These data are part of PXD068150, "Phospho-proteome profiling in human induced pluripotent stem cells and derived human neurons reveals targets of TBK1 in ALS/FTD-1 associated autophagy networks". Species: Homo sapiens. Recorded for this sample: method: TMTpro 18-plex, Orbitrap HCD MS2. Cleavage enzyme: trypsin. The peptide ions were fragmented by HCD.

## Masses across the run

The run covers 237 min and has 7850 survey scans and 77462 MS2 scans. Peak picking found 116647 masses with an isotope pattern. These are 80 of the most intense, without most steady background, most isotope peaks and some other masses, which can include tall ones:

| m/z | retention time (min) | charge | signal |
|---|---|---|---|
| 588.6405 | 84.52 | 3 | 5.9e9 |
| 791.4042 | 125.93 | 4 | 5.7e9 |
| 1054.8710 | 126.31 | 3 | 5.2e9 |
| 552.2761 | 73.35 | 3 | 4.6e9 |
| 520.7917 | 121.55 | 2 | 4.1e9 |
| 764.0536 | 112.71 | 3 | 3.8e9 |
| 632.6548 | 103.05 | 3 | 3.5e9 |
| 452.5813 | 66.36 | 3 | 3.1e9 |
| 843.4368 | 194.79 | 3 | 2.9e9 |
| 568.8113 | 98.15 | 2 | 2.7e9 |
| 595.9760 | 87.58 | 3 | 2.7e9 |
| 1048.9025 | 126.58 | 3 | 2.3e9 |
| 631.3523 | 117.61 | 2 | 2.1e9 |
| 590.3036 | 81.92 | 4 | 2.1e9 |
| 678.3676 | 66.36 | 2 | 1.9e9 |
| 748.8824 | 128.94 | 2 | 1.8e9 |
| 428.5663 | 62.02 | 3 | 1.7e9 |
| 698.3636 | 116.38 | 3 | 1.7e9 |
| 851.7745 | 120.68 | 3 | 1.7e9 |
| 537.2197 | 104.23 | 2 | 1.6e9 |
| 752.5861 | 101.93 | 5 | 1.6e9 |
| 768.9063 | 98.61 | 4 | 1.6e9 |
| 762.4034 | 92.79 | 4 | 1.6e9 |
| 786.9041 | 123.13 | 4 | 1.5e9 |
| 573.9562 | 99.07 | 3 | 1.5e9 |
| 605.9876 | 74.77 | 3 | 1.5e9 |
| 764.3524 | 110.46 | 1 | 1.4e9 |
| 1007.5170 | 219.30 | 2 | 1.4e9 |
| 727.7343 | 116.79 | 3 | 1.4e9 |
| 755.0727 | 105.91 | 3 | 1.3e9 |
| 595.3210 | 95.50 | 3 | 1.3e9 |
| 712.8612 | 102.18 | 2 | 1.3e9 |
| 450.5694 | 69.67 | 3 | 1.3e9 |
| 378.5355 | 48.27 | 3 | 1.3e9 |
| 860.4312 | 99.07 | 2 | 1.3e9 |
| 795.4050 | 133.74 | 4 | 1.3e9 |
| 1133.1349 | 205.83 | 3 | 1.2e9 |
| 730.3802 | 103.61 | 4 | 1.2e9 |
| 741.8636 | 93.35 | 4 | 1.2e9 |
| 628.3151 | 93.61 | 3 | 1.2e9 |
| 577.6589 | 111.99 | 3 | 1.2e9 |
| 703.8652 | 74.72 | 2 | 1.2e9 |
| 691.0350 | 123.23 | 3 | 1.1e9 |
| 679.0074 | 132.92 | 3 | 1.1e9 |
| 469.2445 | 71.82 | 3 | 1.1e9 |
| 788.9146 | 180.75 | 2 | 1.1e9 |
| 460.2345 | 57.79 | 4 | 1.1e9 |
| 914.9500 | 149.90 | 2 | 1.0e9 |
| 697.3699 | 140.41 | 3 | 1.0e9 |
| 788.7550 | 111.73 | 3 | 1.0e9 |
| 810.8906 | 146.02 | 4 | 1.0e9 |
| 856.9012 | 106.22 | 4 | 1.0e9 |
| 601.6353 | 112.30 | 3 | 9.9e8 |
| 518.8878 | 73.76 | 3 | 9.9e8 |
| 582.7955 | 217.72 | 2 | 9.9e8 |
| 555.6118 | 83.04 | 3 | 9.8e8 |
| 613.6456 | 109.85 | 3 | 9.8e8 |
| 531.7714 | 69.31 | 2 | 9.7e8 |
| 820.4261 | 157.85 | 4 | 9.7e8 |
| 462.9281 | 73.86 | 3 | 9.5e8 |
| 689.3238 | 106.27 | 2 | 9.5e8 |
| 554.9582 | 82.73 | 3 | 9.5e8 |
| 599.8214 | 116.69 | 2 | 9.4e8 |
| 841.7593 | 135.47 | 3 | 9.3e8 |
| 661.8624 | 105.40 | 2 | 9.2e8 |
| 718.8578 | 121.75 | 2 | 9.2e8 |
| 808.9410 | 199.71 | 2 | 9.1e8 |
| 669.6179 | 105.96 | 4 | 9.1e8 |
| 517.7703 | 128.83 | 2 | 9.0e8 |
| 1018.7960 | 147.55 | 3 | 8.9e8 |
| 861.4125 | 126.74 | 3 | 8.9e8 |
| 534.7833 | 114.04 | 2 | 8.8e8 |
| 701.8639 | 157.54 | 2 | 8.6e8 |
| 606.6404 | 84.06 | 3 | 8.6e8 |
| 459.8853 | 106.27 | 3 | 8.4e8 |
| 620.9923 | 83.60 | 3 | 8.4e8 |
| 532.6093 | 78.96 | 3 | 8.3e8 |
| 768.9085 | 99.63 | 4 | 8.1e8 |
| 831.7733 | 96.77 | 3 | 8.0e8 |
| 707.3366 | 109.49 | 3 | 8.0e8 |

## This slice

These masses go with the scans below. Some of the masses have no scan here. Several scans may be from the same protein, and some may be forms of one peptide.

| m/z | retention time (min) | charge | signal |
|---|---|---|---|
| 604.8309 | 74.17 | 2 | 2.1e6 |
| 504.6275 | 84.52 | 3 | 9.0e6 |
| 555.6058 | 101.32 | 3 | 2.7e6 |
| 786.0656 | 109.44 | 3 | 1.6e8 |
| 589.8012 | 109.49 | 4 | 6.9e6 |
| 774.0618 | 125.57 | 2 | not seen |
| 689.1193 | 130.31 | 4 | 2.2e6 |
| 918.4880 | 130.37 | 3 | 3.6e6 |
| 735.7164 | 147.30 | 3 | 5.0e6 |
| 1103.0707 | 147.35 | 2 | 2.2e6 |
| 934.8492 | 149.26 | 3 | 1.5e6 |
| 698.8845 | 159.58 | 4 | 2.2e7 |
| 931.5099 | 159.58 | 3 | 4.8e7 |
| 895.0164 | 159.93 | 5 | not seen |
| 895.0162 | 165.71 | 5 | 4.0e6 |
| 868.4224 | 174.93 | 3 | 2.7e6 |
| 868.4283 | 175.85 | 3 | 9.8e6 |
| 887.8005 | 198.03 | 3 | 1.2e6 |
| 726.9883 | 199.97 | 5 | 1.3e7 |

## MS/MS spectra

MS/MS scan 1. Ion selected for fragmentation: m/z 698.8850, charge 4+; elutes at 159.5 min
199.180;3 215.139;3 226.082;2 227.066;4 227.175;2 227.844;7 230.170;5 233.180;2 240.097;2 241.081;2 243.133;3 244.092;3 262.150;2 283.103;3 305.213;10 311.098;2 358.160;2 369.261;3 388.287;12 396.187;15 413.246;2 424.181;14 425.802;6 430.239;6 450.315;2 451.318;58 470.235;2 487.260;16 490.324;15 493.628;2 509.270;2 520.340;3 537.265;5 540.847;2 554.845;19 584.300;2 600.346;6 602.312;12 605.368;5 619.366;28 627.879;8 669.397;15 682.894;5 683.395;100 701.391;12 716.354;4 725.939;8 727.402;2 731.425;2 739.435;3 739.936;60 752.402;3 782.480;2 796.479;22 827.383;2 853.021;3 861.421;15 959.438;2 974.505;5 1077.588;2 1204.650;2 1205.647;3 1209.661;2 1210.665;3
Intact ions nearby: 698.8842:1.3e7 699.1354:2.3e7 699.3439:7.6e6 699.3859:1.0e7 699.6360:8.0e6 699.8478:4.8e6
Interpretation: [TMTpro]-K[TMTpro]LEEEQIILEDQNC[Trioxidation]K[TMTpro] (confidence 0.90)
From: Myosin-9 (MYH9, P35579)
Annotated peaks:
mz,ion
683.395,b(6)^2
739.936,b(7)^2
451.318,y(1)
619.366,b(5)^2
796.479,b(8)^2
554.845,b(4)^2
490.324,b(3)^2
602.312,y(2)
305.213,cleaved tag
425.802,b(2)^2
716.354,y(3)
243.133,LE internal
244.092,DQ internal
369.261,b(1)^2
215.139,LE-CO internal
199.180,II-CO internal
853.021,b(9)^2
227.175,II internal
584.300,y(2)-H2O
827.383,y(4)-NH3
959.438,y(5)
358.160,LED internal
731.425,b(7)-NH3^2

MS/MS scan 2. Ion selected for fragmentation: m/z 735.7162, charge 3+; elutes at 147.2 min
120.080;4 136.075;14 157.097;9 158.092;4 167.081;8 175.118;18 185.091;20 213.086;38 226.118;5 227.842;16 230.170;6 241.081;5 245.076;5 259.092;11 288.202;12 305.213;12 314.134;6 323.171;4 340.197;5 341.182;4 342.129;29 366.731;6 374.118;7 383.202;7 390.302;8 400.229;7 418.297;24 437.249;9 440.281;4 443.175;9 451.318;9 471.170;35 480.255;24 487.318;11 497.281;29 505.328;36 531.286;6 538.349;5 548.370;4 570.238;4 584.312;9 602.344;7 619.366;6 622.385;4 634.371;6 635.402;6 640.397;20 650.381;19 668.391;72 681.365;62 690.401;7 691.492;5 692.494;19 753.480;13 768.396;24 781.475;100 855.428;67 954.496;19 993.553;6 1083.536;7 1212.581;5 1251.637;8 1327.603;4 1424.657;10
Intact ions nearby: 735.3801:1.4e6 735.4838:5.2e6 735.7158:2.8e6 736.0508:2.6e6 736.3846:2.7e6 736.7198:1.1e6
Interpretation: [TMTpro]-ISYIPDEEVSSPSPPQR (confidence 0.99)
From: Insulin-like growth factor 2 mRNA-binding protein 2 (IGF2BP2, Q9Y6M1)
Annotated peaks:
mz,ion
781.475,b(4)
668.391,b(3)
855.428,y(8)
681.365,y(6)
213.086,PD internal
505.328,b(2)
471.170,PDEE internal
497.281,y(4)
342.129,PDE internal
768.396,y(7)
480.255,y(4)-NH3
418.297,b(1)
640.397,a(3)
185.091,SP internal
954.496,y(9)
650.381,b(3)-H2O
175.118,y(1)
136.075,Y immonium
753.480,a(4)
305.213,cleaved tag
487.318,b(2)-H2O
259.092,EE internal
1424.657,y(13)
584.312,y(5)
157.097,SP-CO internal
1251.637,b(8)
167.081,SP-H2O internal
390.302,a(1)
383.202,y(3)-NH3
400.229,y(3)
1083.536,y(10)
374.118,DEE internal
993.553,b(6)
1212.581,y(11)
245.076,DE internal
241.081,EE-H2O internal
226.118,PQ internal
570.238,PDEEV internal
158.092,y(1)-NH3
323.171,PPQ internal
1327.603,y(12)

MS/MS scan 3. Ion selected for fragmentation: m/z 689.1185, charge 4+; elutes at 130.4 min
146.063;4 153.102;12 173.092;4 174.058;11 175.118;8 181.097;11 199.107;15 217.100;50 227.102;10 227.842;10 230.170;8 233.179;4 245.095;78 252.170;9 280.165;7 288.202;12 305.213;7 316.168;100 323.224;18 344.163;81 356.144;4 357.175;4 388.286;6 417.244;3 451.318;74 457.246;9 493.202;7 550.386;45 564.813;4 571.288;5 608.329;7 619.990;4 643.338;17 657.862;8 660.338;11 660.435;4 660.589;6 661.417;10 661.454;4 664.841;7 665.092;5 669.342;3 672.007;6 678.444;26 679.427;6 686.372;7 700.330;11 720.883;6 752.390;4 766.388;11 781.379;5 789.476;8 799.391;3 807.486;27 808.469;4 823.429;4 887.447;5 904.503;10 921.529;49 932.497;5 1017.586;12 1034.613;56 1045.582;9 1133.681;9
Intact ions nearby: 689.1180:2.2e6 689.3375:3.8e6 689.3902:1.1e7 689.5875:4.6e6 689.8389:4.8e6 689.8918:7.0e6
Interpretation: [TMTpro]-K[TMTpro]M[Oxidation]EDSVGC[Carbamidomethyl]LETAEEVK[TMTpro] (confidence 0.99)
From: Myosin-9 (MYH9, P35579)
Annotated peaks:
mz,ion
451.318,y(1)
550.386,y(2)
766.388,b(8)^2
661.417,y(3)-H2O
657.862,b(6)^2
686.372,b(7)^2
608.329,b(5)^2
305.213,cleaved tag
679.427,y(3)
887.447,b(10)^2
564.813,b(4)^2
808.469,y(4)

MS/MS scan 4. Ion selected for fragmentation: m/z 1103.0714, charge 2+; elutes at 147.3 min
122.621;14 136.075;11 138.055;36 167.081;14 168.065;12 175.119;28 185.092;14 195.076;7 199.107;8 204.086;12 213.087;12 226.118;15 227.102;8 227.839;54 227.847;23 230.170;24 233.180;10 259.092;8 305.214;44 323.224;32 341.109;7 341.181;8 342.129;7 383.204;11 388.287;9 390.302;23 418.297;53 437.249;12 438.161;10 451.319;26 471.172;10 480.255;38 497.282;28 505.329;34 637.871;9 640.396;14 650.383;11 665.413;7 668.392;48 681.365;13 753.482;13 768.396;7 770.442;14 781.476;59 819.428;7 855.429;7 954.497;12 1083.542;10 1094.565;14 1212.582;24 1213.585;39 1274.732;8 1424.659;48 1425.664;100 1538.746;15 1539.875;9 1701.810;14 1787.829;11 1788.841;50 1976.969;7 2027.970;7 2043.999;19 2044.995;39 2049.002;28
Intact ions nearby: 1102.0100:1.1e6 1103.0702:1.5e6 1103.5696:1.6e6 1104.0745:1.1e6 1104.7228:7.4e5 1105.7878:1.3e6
The same neutral mass as scan 2, in a different charge state and at about the same time. Shared peaks include scan 2's y(4), y(6), y(7), y(8), y(9), y(10), y(11) and y(13).
Interpretation: [TMTpro]-ISYIPDEEVSSPSPPQR (confidence 0.99)
From: Insulin-like growth factor 2 mRNA-binding protein 2 (IGF2BP2, Q9Y6M1)
Annotated peaks:
mz,ion
781.476,b(4)
418.297,b(1)
1424.659,y(13)
668.392,b(3)
305.214,cleaved tag
480.255,y(4)-NH3
505.329,b(2)
175.119,y(1)
497.282,y(4)
1212.582,y(11)
390.302,a(1)
640.396,a(3)
681.365,y(6)
753.482,a(4)
954.497,y(9)
136.075,Y immonium
383.204,y(3)-NH3
650.383,b(3)-H2O
1787.829,y(16)
1083.542,y(10)
471.172,PDEE internal
768.396,y(7)
342.129,PDE internal
855.429,y(8)

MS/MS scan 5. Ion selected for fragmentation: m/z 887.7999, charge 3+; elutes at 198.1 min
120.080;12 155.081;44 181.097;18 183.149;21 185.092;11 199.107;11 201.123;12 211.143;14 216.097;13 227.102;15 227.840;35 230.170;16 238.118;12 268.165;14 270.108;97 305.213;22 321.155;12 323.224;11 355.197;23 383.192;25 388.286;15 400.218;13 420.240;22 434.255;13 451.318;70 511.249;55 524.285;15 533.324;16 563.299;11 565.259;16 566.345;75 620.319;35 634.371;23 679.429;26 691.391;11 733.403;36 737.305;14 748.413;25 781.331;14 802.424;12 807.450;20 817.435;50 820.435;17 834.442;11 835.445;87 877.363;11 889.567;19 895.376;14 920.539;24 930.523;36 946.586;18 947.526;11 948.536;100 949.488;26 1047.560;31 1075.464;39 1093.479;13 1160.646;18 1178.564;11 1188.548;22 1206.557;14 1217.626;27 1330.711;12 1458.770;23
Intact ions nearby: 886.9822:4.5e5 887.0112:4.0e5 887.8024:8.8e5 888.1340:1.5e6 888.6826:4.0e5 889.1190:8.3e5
Interpretation: [TMTpro]-EEGLSQVLSTAS[Phospho]EGPLIDK[TMTpro] (confidence 0.65); [TMTpro]-EEGLSQVLS[Phospho]TASEGPLIDK[TMTpro] (confidence 0.20); [TMTpro]-EEGLSQVLST[Phospho]ASEGPLIDK[TMTpro] (confidence 0.15)
From: Protein angel homolog 1 (ANGEL1, Q9UNK9)
Annotated peaks under the best match:
mz,ion
566.345,y(2)
451.318,y(1)
733.403,b(4)
620.319,b(3)
1047.560,b(7)
679.429,y(3)
305.213,cleaved tag
889.567,y(5)
946.586,y(6)
1160.646,b(8)
820.435,b(5)
268.165,GPL internal
434.255,b(1)
802.424,b(5)-H2O
1330.711,b(10)-H2O
563.299,b(2)

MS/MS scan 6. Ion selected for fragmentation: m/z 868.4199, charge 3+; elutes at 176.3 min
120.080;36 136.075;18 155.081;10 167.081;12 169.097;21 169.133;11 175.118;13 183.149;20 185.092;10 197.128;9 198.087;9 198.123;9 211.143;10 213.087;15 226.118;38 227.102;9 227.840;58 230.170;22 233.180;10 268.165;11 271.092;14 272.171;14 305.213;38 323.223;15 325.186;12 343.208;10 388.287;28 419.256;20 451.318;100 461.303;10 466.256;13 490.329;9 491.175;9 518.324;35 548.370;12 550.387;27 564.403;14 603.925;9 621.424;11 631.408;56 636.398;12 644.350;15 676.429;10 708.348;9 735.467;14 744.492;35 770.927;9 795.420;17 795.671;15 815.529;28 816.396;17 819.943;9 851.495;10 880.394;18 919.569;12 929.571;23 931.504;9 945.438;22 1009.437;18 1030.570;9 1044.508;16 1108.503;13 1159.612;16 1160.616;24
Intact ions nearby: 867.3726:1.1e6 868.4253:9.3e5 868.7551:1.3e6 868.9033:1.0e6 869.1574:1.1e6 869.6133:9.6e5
Interpretation: [TMTpro]-NVLLANSSS[Phospho]PQVEGDFAM[Oxidation]APR (confidence 0.60); [TMTpro]-NVLLANSS[Phospho]SPQVEGDFAM[Oxidation]APR (confidence 0.20); [TMTpro]-NVLLANS[Phospho]SSPQVEGDFAM[Oxidation]APR (confidence 0.20)
From: Protein angel homolog 1 (ANGEL1, Q9UNK9)
Annotated peaks under the best match:
mz,ion
631.408,b(3)
305.213,cleaved tag
120.080,F immonium
744.492,b(4)
518.324,b(2)
815.529,b(5)
929.571,b(6)
945.438,y(9)-CH4SO
419.256,b(1)
1009.437,y(9)
880.394,y(8)
816.396,y(8)-CH4SO
1044.508,y(10)-CH4SO
644.350,y(6)-CH4SO
272.171,y(2)
175.118,y(1)
1108.503,y(10)
325.186,PQV internal
343.208,y(3)
708.348,y(6)
490.329,a(2)

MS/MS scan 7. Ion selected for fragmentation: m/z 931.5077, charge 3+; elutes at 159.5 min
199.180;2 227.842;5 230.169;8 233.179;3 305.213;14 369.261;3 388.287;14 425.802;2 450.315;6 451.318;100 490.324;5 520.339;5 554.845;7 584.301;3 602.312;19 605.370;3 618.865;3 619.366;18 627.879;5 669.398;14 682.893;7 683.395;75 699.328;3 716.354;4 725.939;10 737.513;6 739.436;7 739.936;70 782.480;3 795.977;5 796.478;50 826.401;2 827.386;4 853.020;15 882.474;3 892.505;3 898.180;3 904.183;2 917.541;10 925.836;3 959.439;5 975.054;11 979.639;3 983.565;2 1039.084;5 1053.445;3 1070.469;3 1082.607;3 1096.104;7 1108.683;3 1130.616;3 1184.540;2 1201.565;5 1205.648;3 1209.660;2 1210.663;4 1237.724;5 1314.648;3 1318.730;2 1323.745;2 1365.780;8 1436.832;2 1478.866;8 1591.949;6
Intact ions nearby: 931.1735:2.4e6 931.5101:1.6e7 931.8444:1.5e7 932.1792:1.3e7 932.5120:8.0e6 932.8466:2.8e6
Same neutral mass as scan 1, at another charge and at about the same time. The peaks in common include scan 1's b(6)^2, b(7)^2, b(8)^2, b(9)^2, y(1), y(2), y(3) and y(5).
Interpretation: [TMTpro]-K[TMTpro]LEEEQIILEDQNC[Trioxidation]K[TMTpro] (confidence 0.90)
From: Myosin-9 (MYH9, P35579)
Annotated peaks:
mz,ion
451.318,y(1)
683.395,b(6)^2
739.936,b(7)^2
796.478,b(8)^2
602.312,y(2)
619.366,b(5)^2
853.020,b(9)^2
305.213,cleaved tag
975.054,b(11)^2
917.541,b(10)^2
1365.780,b(6)
1478.866,b(7)
1096.104,b(13)^2
554.845,b(4)^2
1591.949,b(8)
737.513,b(1)
490.324,b(3)^2
959.439,y(5)
1039.084,b(12)^2
1237.724,b(5)
1201.565,y(7)
716.354,y(3)
827.386,y(4)-NH3
369.261,b(1)^2
699.328,y(3)-NH3
1070.469,y(6)-H2O
1108.683,b(4)
1314.648,y(8)
979.639,b(3)
584.301,y(2)-H2O
925.836,prec-NH3^3
1184.540,y(7)-NH3
826.401,y(4)-H2O
425.802,b(2)^2

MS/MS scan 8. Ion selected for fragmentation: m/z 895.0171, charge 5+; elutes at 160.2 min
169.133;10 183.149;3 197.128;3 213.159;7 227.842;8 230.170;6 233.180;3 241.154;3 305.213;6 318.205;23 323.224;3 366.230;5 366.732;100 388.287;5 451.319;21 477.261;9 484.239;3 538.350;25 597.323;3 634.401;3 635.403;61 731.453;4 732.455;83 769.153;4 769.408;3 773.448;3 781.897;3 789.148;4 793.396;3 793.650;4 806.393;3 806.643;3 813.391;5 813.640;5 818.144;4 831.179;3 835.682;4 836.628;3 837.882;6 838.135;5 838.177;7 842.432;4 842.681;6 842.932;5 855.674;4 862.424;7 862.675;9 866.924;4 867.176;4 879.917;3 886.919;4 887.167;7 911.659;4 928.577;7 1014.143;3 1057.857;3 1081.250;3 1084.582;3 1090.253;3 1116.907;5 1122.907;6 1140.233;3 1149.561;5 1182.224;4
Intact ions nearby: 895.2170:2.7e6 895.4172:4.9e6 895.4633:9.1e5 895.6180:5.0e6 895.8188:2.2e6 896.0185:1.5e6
Interpretation: unknown

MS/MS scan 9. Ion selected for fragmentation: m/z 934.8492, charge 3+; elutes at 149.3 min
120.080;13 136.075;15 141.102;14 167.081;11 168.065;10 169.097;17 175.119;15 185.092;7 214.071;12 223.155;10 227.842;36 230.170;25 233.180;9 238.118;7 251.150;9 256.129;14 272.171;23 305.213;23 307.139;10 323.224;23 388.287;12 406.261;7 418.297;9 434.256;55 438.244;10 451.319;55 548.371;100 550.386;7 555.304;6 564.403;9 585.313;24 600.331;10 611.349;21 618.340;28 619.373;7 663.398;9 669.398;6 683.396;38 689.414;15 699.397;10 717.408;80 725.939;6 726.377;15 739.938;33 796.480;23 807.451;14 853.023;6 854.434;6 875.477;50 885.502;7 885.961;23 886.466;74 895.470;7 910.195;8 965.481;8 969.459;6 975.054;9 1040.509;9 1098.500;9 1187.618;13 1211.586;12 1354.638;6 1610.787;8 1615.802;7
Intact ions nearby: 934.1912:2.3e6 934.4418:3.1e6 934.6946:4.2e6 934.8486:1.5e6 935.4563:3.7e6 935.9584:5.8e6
Relative to scan 1, the neutral mass is about 10.01 Da heavier. Shared peaks include that scan's b(6)^2, b(7)^2, b(8)^2, b(9)^2 and y(1). Moved by the same mass: scan 1's y(3) to 726.377, y(5) to 969.459.
Interpretation: [TMTpro]-K[TMTpro]LEEEQIILEDQN[Deamidated]C[Carbamidomethyl]K[TMTpro] (confidence 0.98)
From: Myosin-9 (MYH9, P35579)
Annotated peaks:
mz,ion
451.319,y(1)
683.396,b(6)^2
739.938,b(7)^2
796.480,b(8)^2
305.213,cleaved tag
611.349,y(2)
726.377,y(3)
1211.586,y(7)
1098.500,y(6)
975.054,b(11)^2
969.459,y(5)
854.434,y(4)
853.023,b(9)^2

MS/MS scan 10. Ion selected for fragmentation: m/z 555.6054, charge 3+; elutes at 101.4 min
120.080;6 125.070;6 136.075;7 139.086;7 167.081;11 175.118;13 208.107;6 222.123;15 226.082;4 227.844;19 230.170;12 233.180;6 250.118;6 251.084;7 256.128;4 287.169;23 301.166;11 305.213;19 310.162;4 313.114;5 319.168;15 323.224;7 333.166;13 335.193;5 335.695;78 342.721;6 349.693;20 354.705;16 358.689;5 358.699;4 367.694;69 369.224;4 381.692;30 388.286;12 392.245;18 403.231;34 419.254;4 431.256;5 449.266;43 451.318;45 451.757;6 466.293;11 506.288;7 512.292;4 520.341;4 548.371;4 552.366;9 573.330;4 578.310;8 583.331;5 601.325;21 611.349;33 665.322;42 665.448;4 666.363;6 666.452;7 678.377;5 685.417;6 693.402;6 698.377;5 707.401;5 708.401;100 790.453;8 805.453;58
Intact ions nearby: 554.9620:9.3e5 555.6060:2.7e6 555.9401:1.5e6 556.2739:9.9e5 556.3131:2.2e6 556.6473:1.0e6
Interpretation: [TMTpro]-SGM[Oxidation]S[Phospho]PPPC[Carbamidomethyl]K[TMTpro] (confidence 0.99)
From: Epithelial splicing regulatory protein 2 (ESRP2, Q9H6T0)
Annotated peaks:
mz,ion
708.401,y(3)
805.453,y(4)
451.318,y(1)
449.266,b(2)
665.322,b(4)-H3PO4
403.231,y(4)^2
611.349,y(2)
305.213,cleaved tag
392.245,b(1)
354.705,y(3)^2
451.757,y(5)^2
431.256,b(2)-H2O

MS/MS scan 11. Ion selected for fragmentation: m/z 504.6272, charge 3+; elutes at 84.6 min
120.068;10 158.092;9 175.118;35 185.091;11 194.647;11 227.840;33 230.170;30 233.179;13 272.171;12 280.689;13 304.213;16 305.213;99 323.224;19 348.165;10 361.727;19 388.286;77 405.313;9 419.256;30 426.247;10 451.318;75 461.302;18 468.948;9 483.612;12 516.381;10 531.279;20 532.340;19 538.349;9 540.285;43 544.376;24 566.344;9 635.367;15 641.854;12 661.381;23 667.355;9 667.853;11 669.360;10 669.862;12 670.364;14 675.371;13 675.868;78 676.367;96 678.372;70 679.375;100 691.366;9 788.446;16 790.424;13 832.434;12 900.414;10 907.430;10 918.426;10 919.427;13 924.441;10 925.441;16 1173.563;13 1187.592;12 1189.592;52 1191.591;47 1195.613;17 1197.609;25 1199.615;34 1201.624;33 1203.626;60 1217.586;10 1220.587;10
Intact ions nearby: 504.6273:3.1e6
Interpretation: [TMTpro]-NIEEDRK[TMTpro] (confidence 0.90)
From: Cullin-1 (CUL1, Q13616)
Annotated peaks:
mz,ion
305.213,cleaved tag
451.318,y(1)
419.256,b(1)
661.381,b(3)
531.279,b(6)^2
532.340,b(2)
361.727,y(3)^2
304.213,y(2)^2
790.424,b(4)
426.247,y(4)^2

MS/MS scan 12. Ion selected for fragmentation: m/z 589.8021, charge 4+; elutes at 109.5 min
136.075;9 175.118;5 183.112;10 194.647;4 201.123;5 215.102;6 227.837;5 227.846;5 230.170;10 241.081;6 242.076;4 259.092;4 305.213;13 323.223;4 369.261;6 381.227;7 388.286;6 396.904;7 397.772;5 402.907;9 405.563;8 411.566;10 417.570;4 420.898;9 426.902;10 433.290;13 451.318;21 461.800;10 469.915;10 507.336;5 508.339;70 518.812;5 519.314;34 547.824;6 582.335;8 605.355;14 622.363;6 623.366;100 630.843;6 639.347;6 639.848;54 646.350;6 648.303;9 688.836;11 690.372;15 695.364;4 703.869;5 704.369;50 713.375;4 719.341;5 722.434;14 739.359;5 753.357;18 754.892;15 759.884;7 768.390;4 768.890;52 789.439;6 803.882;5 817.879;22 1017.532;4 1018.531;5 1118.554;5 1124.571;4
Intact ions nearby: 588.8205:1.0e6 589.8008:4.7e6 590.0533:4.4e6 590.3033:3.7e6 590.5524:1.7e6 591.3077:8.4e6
Interpretation: [TMTpro]-K[TMTpro]GAGDGS[Phospho]DEEVDGK[TMTpro] (confidence 0.99)
From: Myosin-9 (MYH9, P35579)
Annotated peaks:
mz,ion
623.366,y(3)
508.339,y(2)
639.848,b(8)-H3PO4^2
768.890,b(10)-H3PO4^2
704.369,b(9)-H3PO4^2
519.314,b(5)^2
817.879,b(10)^2
451.318,y(1)
753.357,b(9)^2
722.434,y(4)
605.355,y(3)-H2O
433.290,b(3)^2
305.213,cleaved tag
688.836,b(8)^2
461.800,b(4)^2
582.335,b(7)-H3PO4^2
215.102,VD internal
241.081,EE-H2O internal
369.261,b(1)^2
547.824,b(6)^2
397.772,b(2)^2
259.092,EE internal

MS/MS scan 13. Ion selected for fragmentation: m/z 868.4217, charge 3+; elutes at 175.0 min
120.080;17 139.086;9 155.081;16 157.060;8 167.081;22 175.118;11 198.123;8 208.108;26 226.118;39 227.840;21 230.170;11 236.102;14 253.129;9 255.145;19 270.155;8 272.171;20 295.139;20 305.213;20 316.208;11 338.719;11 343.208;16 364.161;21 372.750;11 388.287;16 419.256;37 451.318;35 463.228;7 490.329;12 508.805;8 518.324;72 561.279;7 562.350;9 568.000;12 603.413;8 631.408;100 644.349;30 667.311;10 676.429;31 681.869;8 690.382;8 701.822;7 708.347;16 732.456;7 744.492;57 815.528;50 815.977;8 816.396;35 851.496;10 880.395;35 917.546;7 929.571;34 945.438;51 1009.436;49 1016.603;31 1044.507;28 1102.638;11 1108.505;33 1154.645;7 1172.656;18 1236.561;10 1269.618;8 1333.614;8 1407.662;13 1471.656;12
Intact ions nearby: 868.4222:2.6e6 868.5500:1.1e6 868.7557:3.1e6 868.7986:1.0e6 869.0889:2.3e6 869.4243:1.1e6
Interpretation: [TMTpro]-NVLLANSSS[Phospho]PQVEGDFAM[Oxidation]APR (confidence 0.95); [TMTpro]-NVLLANSS[Phospho]SPQVEGDFAM[Oxidation]APR (confidence 0.05)
From: Protein angel homolog 1 (ANGEL1, Q9UNK9)
Annotated peaks under the best match:
mz,ion
631.408,b(3)
518.324,b(2)
744.492,b(4)
945.438,y(9)-CH4SO
815.528,b(5)
1009.436,y(9)
226.118,PQ internal
419.256,b(1)
880.395,y(8)
816.396,y(8)-CH4SO
929.571,b(6)
1108.505,y(10)
1016.603,b(7)
644.349,y(6)-CH4SO
1044.507,y(10)-CH4SO
272.171,y(2)
305.213,cleaved tag
255.145,y(2)-NH3
1172.656,b(9)-H3PO4
120.080,F immonium
343.208,y(3)
708.347,y(6)
490.329,a(2)
175.118,y(1)
667.311,y(12)^2
1236.561,y(11)
603.413,a(3)
198.123,PQ-CO internal
1333.614,y(12)
1269.618,y(12)-CH4SO
561.279,y(5)
701.822,y(13)-H3PO4^2

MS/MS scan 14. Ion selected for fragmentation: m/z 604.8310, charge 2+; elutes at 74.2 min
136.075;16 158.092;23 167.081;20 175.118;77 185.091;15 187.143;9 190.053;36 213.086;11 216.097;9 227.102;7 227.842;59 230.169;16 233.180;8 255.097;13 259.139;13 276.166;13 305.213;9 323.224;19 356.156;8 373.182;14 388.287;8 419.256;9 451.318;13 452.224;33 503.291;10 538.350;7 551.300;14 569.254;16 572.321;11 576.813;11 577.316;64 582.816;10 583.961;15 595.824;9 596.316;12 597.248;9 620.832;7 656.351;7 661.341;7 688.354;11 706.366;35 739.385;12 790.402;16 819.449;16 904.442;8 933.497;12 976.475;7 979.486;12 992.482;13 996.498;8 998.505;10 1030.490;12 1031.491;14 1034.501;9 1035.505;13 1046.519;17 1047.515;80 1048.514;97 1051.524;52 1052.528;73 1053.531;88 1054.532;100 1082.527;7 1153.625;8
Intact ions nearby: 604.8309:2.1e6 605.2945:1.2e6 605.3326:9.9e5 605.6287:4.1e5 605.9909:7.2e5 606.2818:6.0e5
Interpretation: [TMTpro]-NGETINTR (confidence 0.99)
From: Cullin-1 (CUL1, Q13616)
Annotated peaks:
mz,ion
175.118,y(1)
706.366,b(4)
158.092,y(1)-NH3
819.449,b(5)
790.402,y(7)
373.182,y(3)-NH3
276.166,y(2)
259.139,y(2)-NH3
596.316,prec-NH3^2
933.497,b(6)
688.354,b(4)-H2O
503.291,y(4)
419.256,b(1)
305.213,cleaved tag
595.824,prec-H2O^2

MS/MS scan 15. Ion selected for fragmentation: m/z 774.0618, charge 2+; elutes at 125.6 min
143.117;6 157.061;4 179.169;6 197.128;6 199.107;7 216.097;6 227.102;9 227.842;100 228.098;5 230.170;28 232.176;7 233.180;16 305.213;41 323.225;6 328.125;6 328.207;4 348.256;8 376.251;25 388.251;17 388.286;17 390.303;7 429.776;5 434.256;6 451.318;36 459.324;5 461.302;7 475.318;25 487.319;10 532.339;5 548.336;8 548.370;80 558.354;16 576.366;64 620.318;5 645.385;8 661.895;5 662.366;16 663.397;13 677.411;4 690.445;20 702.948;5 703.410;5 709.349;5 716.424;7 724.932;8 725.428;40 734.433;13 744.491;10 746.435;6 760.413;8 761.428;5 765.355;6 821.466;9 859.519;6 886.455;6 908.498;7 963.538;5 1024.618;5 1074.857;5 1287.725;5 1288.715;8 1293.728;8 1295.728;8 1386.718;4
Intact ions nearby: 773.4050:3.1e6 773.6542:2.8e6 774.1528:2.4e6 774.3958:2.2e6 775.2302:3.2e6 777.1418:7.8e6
Interpretation: unidentified

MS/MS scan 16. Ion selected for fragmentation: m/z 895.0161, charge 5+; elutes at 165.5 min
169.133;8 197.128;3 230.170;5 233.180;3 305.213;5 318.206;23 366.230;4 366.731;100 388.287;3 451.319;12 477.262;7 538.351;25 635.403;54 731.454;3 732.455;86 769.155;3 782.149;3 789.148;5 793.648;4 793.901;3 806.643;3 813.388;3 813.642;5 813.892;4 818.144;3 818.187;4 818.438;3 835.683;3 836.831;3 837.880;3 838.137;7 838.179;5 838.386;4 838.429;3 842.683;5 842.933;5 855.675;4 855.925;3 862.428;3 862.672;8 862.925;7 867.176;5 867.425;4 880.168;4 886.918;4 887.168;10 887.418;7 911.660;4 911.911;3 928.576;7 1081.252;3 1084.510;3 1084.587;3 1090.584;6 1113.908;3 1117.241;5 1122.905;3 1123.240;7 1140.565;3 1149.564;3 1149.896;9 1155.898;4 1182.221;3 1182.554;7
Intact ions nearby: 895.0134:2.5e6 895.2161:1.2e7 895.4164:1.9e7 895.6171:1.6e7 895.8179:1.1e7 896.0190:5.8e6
Interpretation: none found

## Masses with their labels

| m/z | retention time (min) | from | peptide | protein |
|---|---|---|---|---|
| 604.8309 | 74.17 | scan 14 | [TMTpro]-NGETINTR | CUL1 |
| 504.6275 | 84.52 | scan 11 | [TMTpro]-NIEEDRK[TMTpro] | CUL1 |
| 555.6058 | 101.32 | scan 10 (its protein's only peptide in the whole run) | [TMTpro]-SGM[Oxidation]S[Phospho]PPPC[Carbamidomethyl]K[TMTpro] | ESRP2 (rests on one peptide) |
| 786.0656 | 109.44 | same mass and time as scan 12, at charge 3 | [TMTpro]-K[TMTpro]GAGDGS[Phospho]DEEVDGK[TMTpro] | MYH9 |
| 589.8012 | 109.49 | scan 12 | [TMTpro]-K[TMTpro]GAGDGS[Phospho]DEEVDGK[TMTpro] | MYH9 |
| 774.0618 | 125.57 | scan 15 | no label | - |
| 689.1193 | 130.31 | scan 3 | [TMTpro]-K[TMTpro]M[Oxidation]EDSVGC[Carbamidomethyl]LETAEEVK[TMTpro] | MYH9 |
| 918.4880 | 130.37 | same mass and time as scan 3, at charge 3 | [TMTpro]-K[TMTpro]M[Oxidation]EDSVGC[Carbamidomethyl]LETAEEVK[TMTpro] | MYH9 |
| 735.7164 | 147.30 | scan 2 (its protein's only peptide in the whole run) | [TMTpro]-ISYIPDEEVSSPSPPQR | IGF2BP2 (rests on one peptide) |
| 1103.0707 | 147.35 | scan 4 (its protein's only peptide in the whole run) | [TMTpro]-ISYIPDEEVSSPSPPQR | IGF2BP2 (rests on one peptide) |
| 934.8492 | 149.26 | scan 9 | [TMTpro]-K[TMTpro]LEEEQIILEDQN[Deamidated]C[Carbamidomethyl]K[TMTpro] | MYH9 |
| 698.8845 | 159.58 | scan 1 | [TMTpro]-K[TMTpro]LEEEQIILEDQNC[Trioxidation]K[TMTpro] | MYH9 |
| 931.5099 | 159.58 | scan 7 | [TMTpro]-K[TMTpro]LEEEQIILEDQNC[Trioxidation]K[TMTpro] | MYH9 |
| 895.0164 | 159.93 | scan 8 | no label | - |
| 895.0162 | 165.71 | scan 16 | no label | - |
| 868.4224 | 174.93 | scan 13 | [TMTpro]-NVLLANSSS[Phospho]PQVEGDFAM[Oxidation]APR (site uncertain) | ANGEL1 |
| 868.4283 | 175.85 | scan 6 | [TMTpro]-NVLLANSSS[Phospho]PQVEGDFAM[Oxidation]APR (site uncertain) | ANGEL1 |
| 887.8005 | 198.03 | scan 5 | [TMTpro]-EEGLSQVLSTAS[Phospho]EGPLIDK[TMTpro] (site uncertain) | ANGEL1 |
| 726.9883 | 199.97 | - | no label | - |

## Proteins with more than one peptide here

- Scans 1, 3, 7, 9 and 12: 3 peptides of Myosin-9 (MYH9, P35579). These scans cover residues 975-989, 1372-1387 and 1937-1950 of its 1960 residues.
- Scans 5, 6 and 13: 2 peptides of Protein angel homolog 1 (ANGEL1, Q9UNK9). These scans cover residues 30-50 and 66-84 of its 670 residues.
- Scans 11 and 14: 2 peptides of Cullin-1 (CUL1, Q13616). These scans cover residues 192-199 and 702-708 of its 776 residues.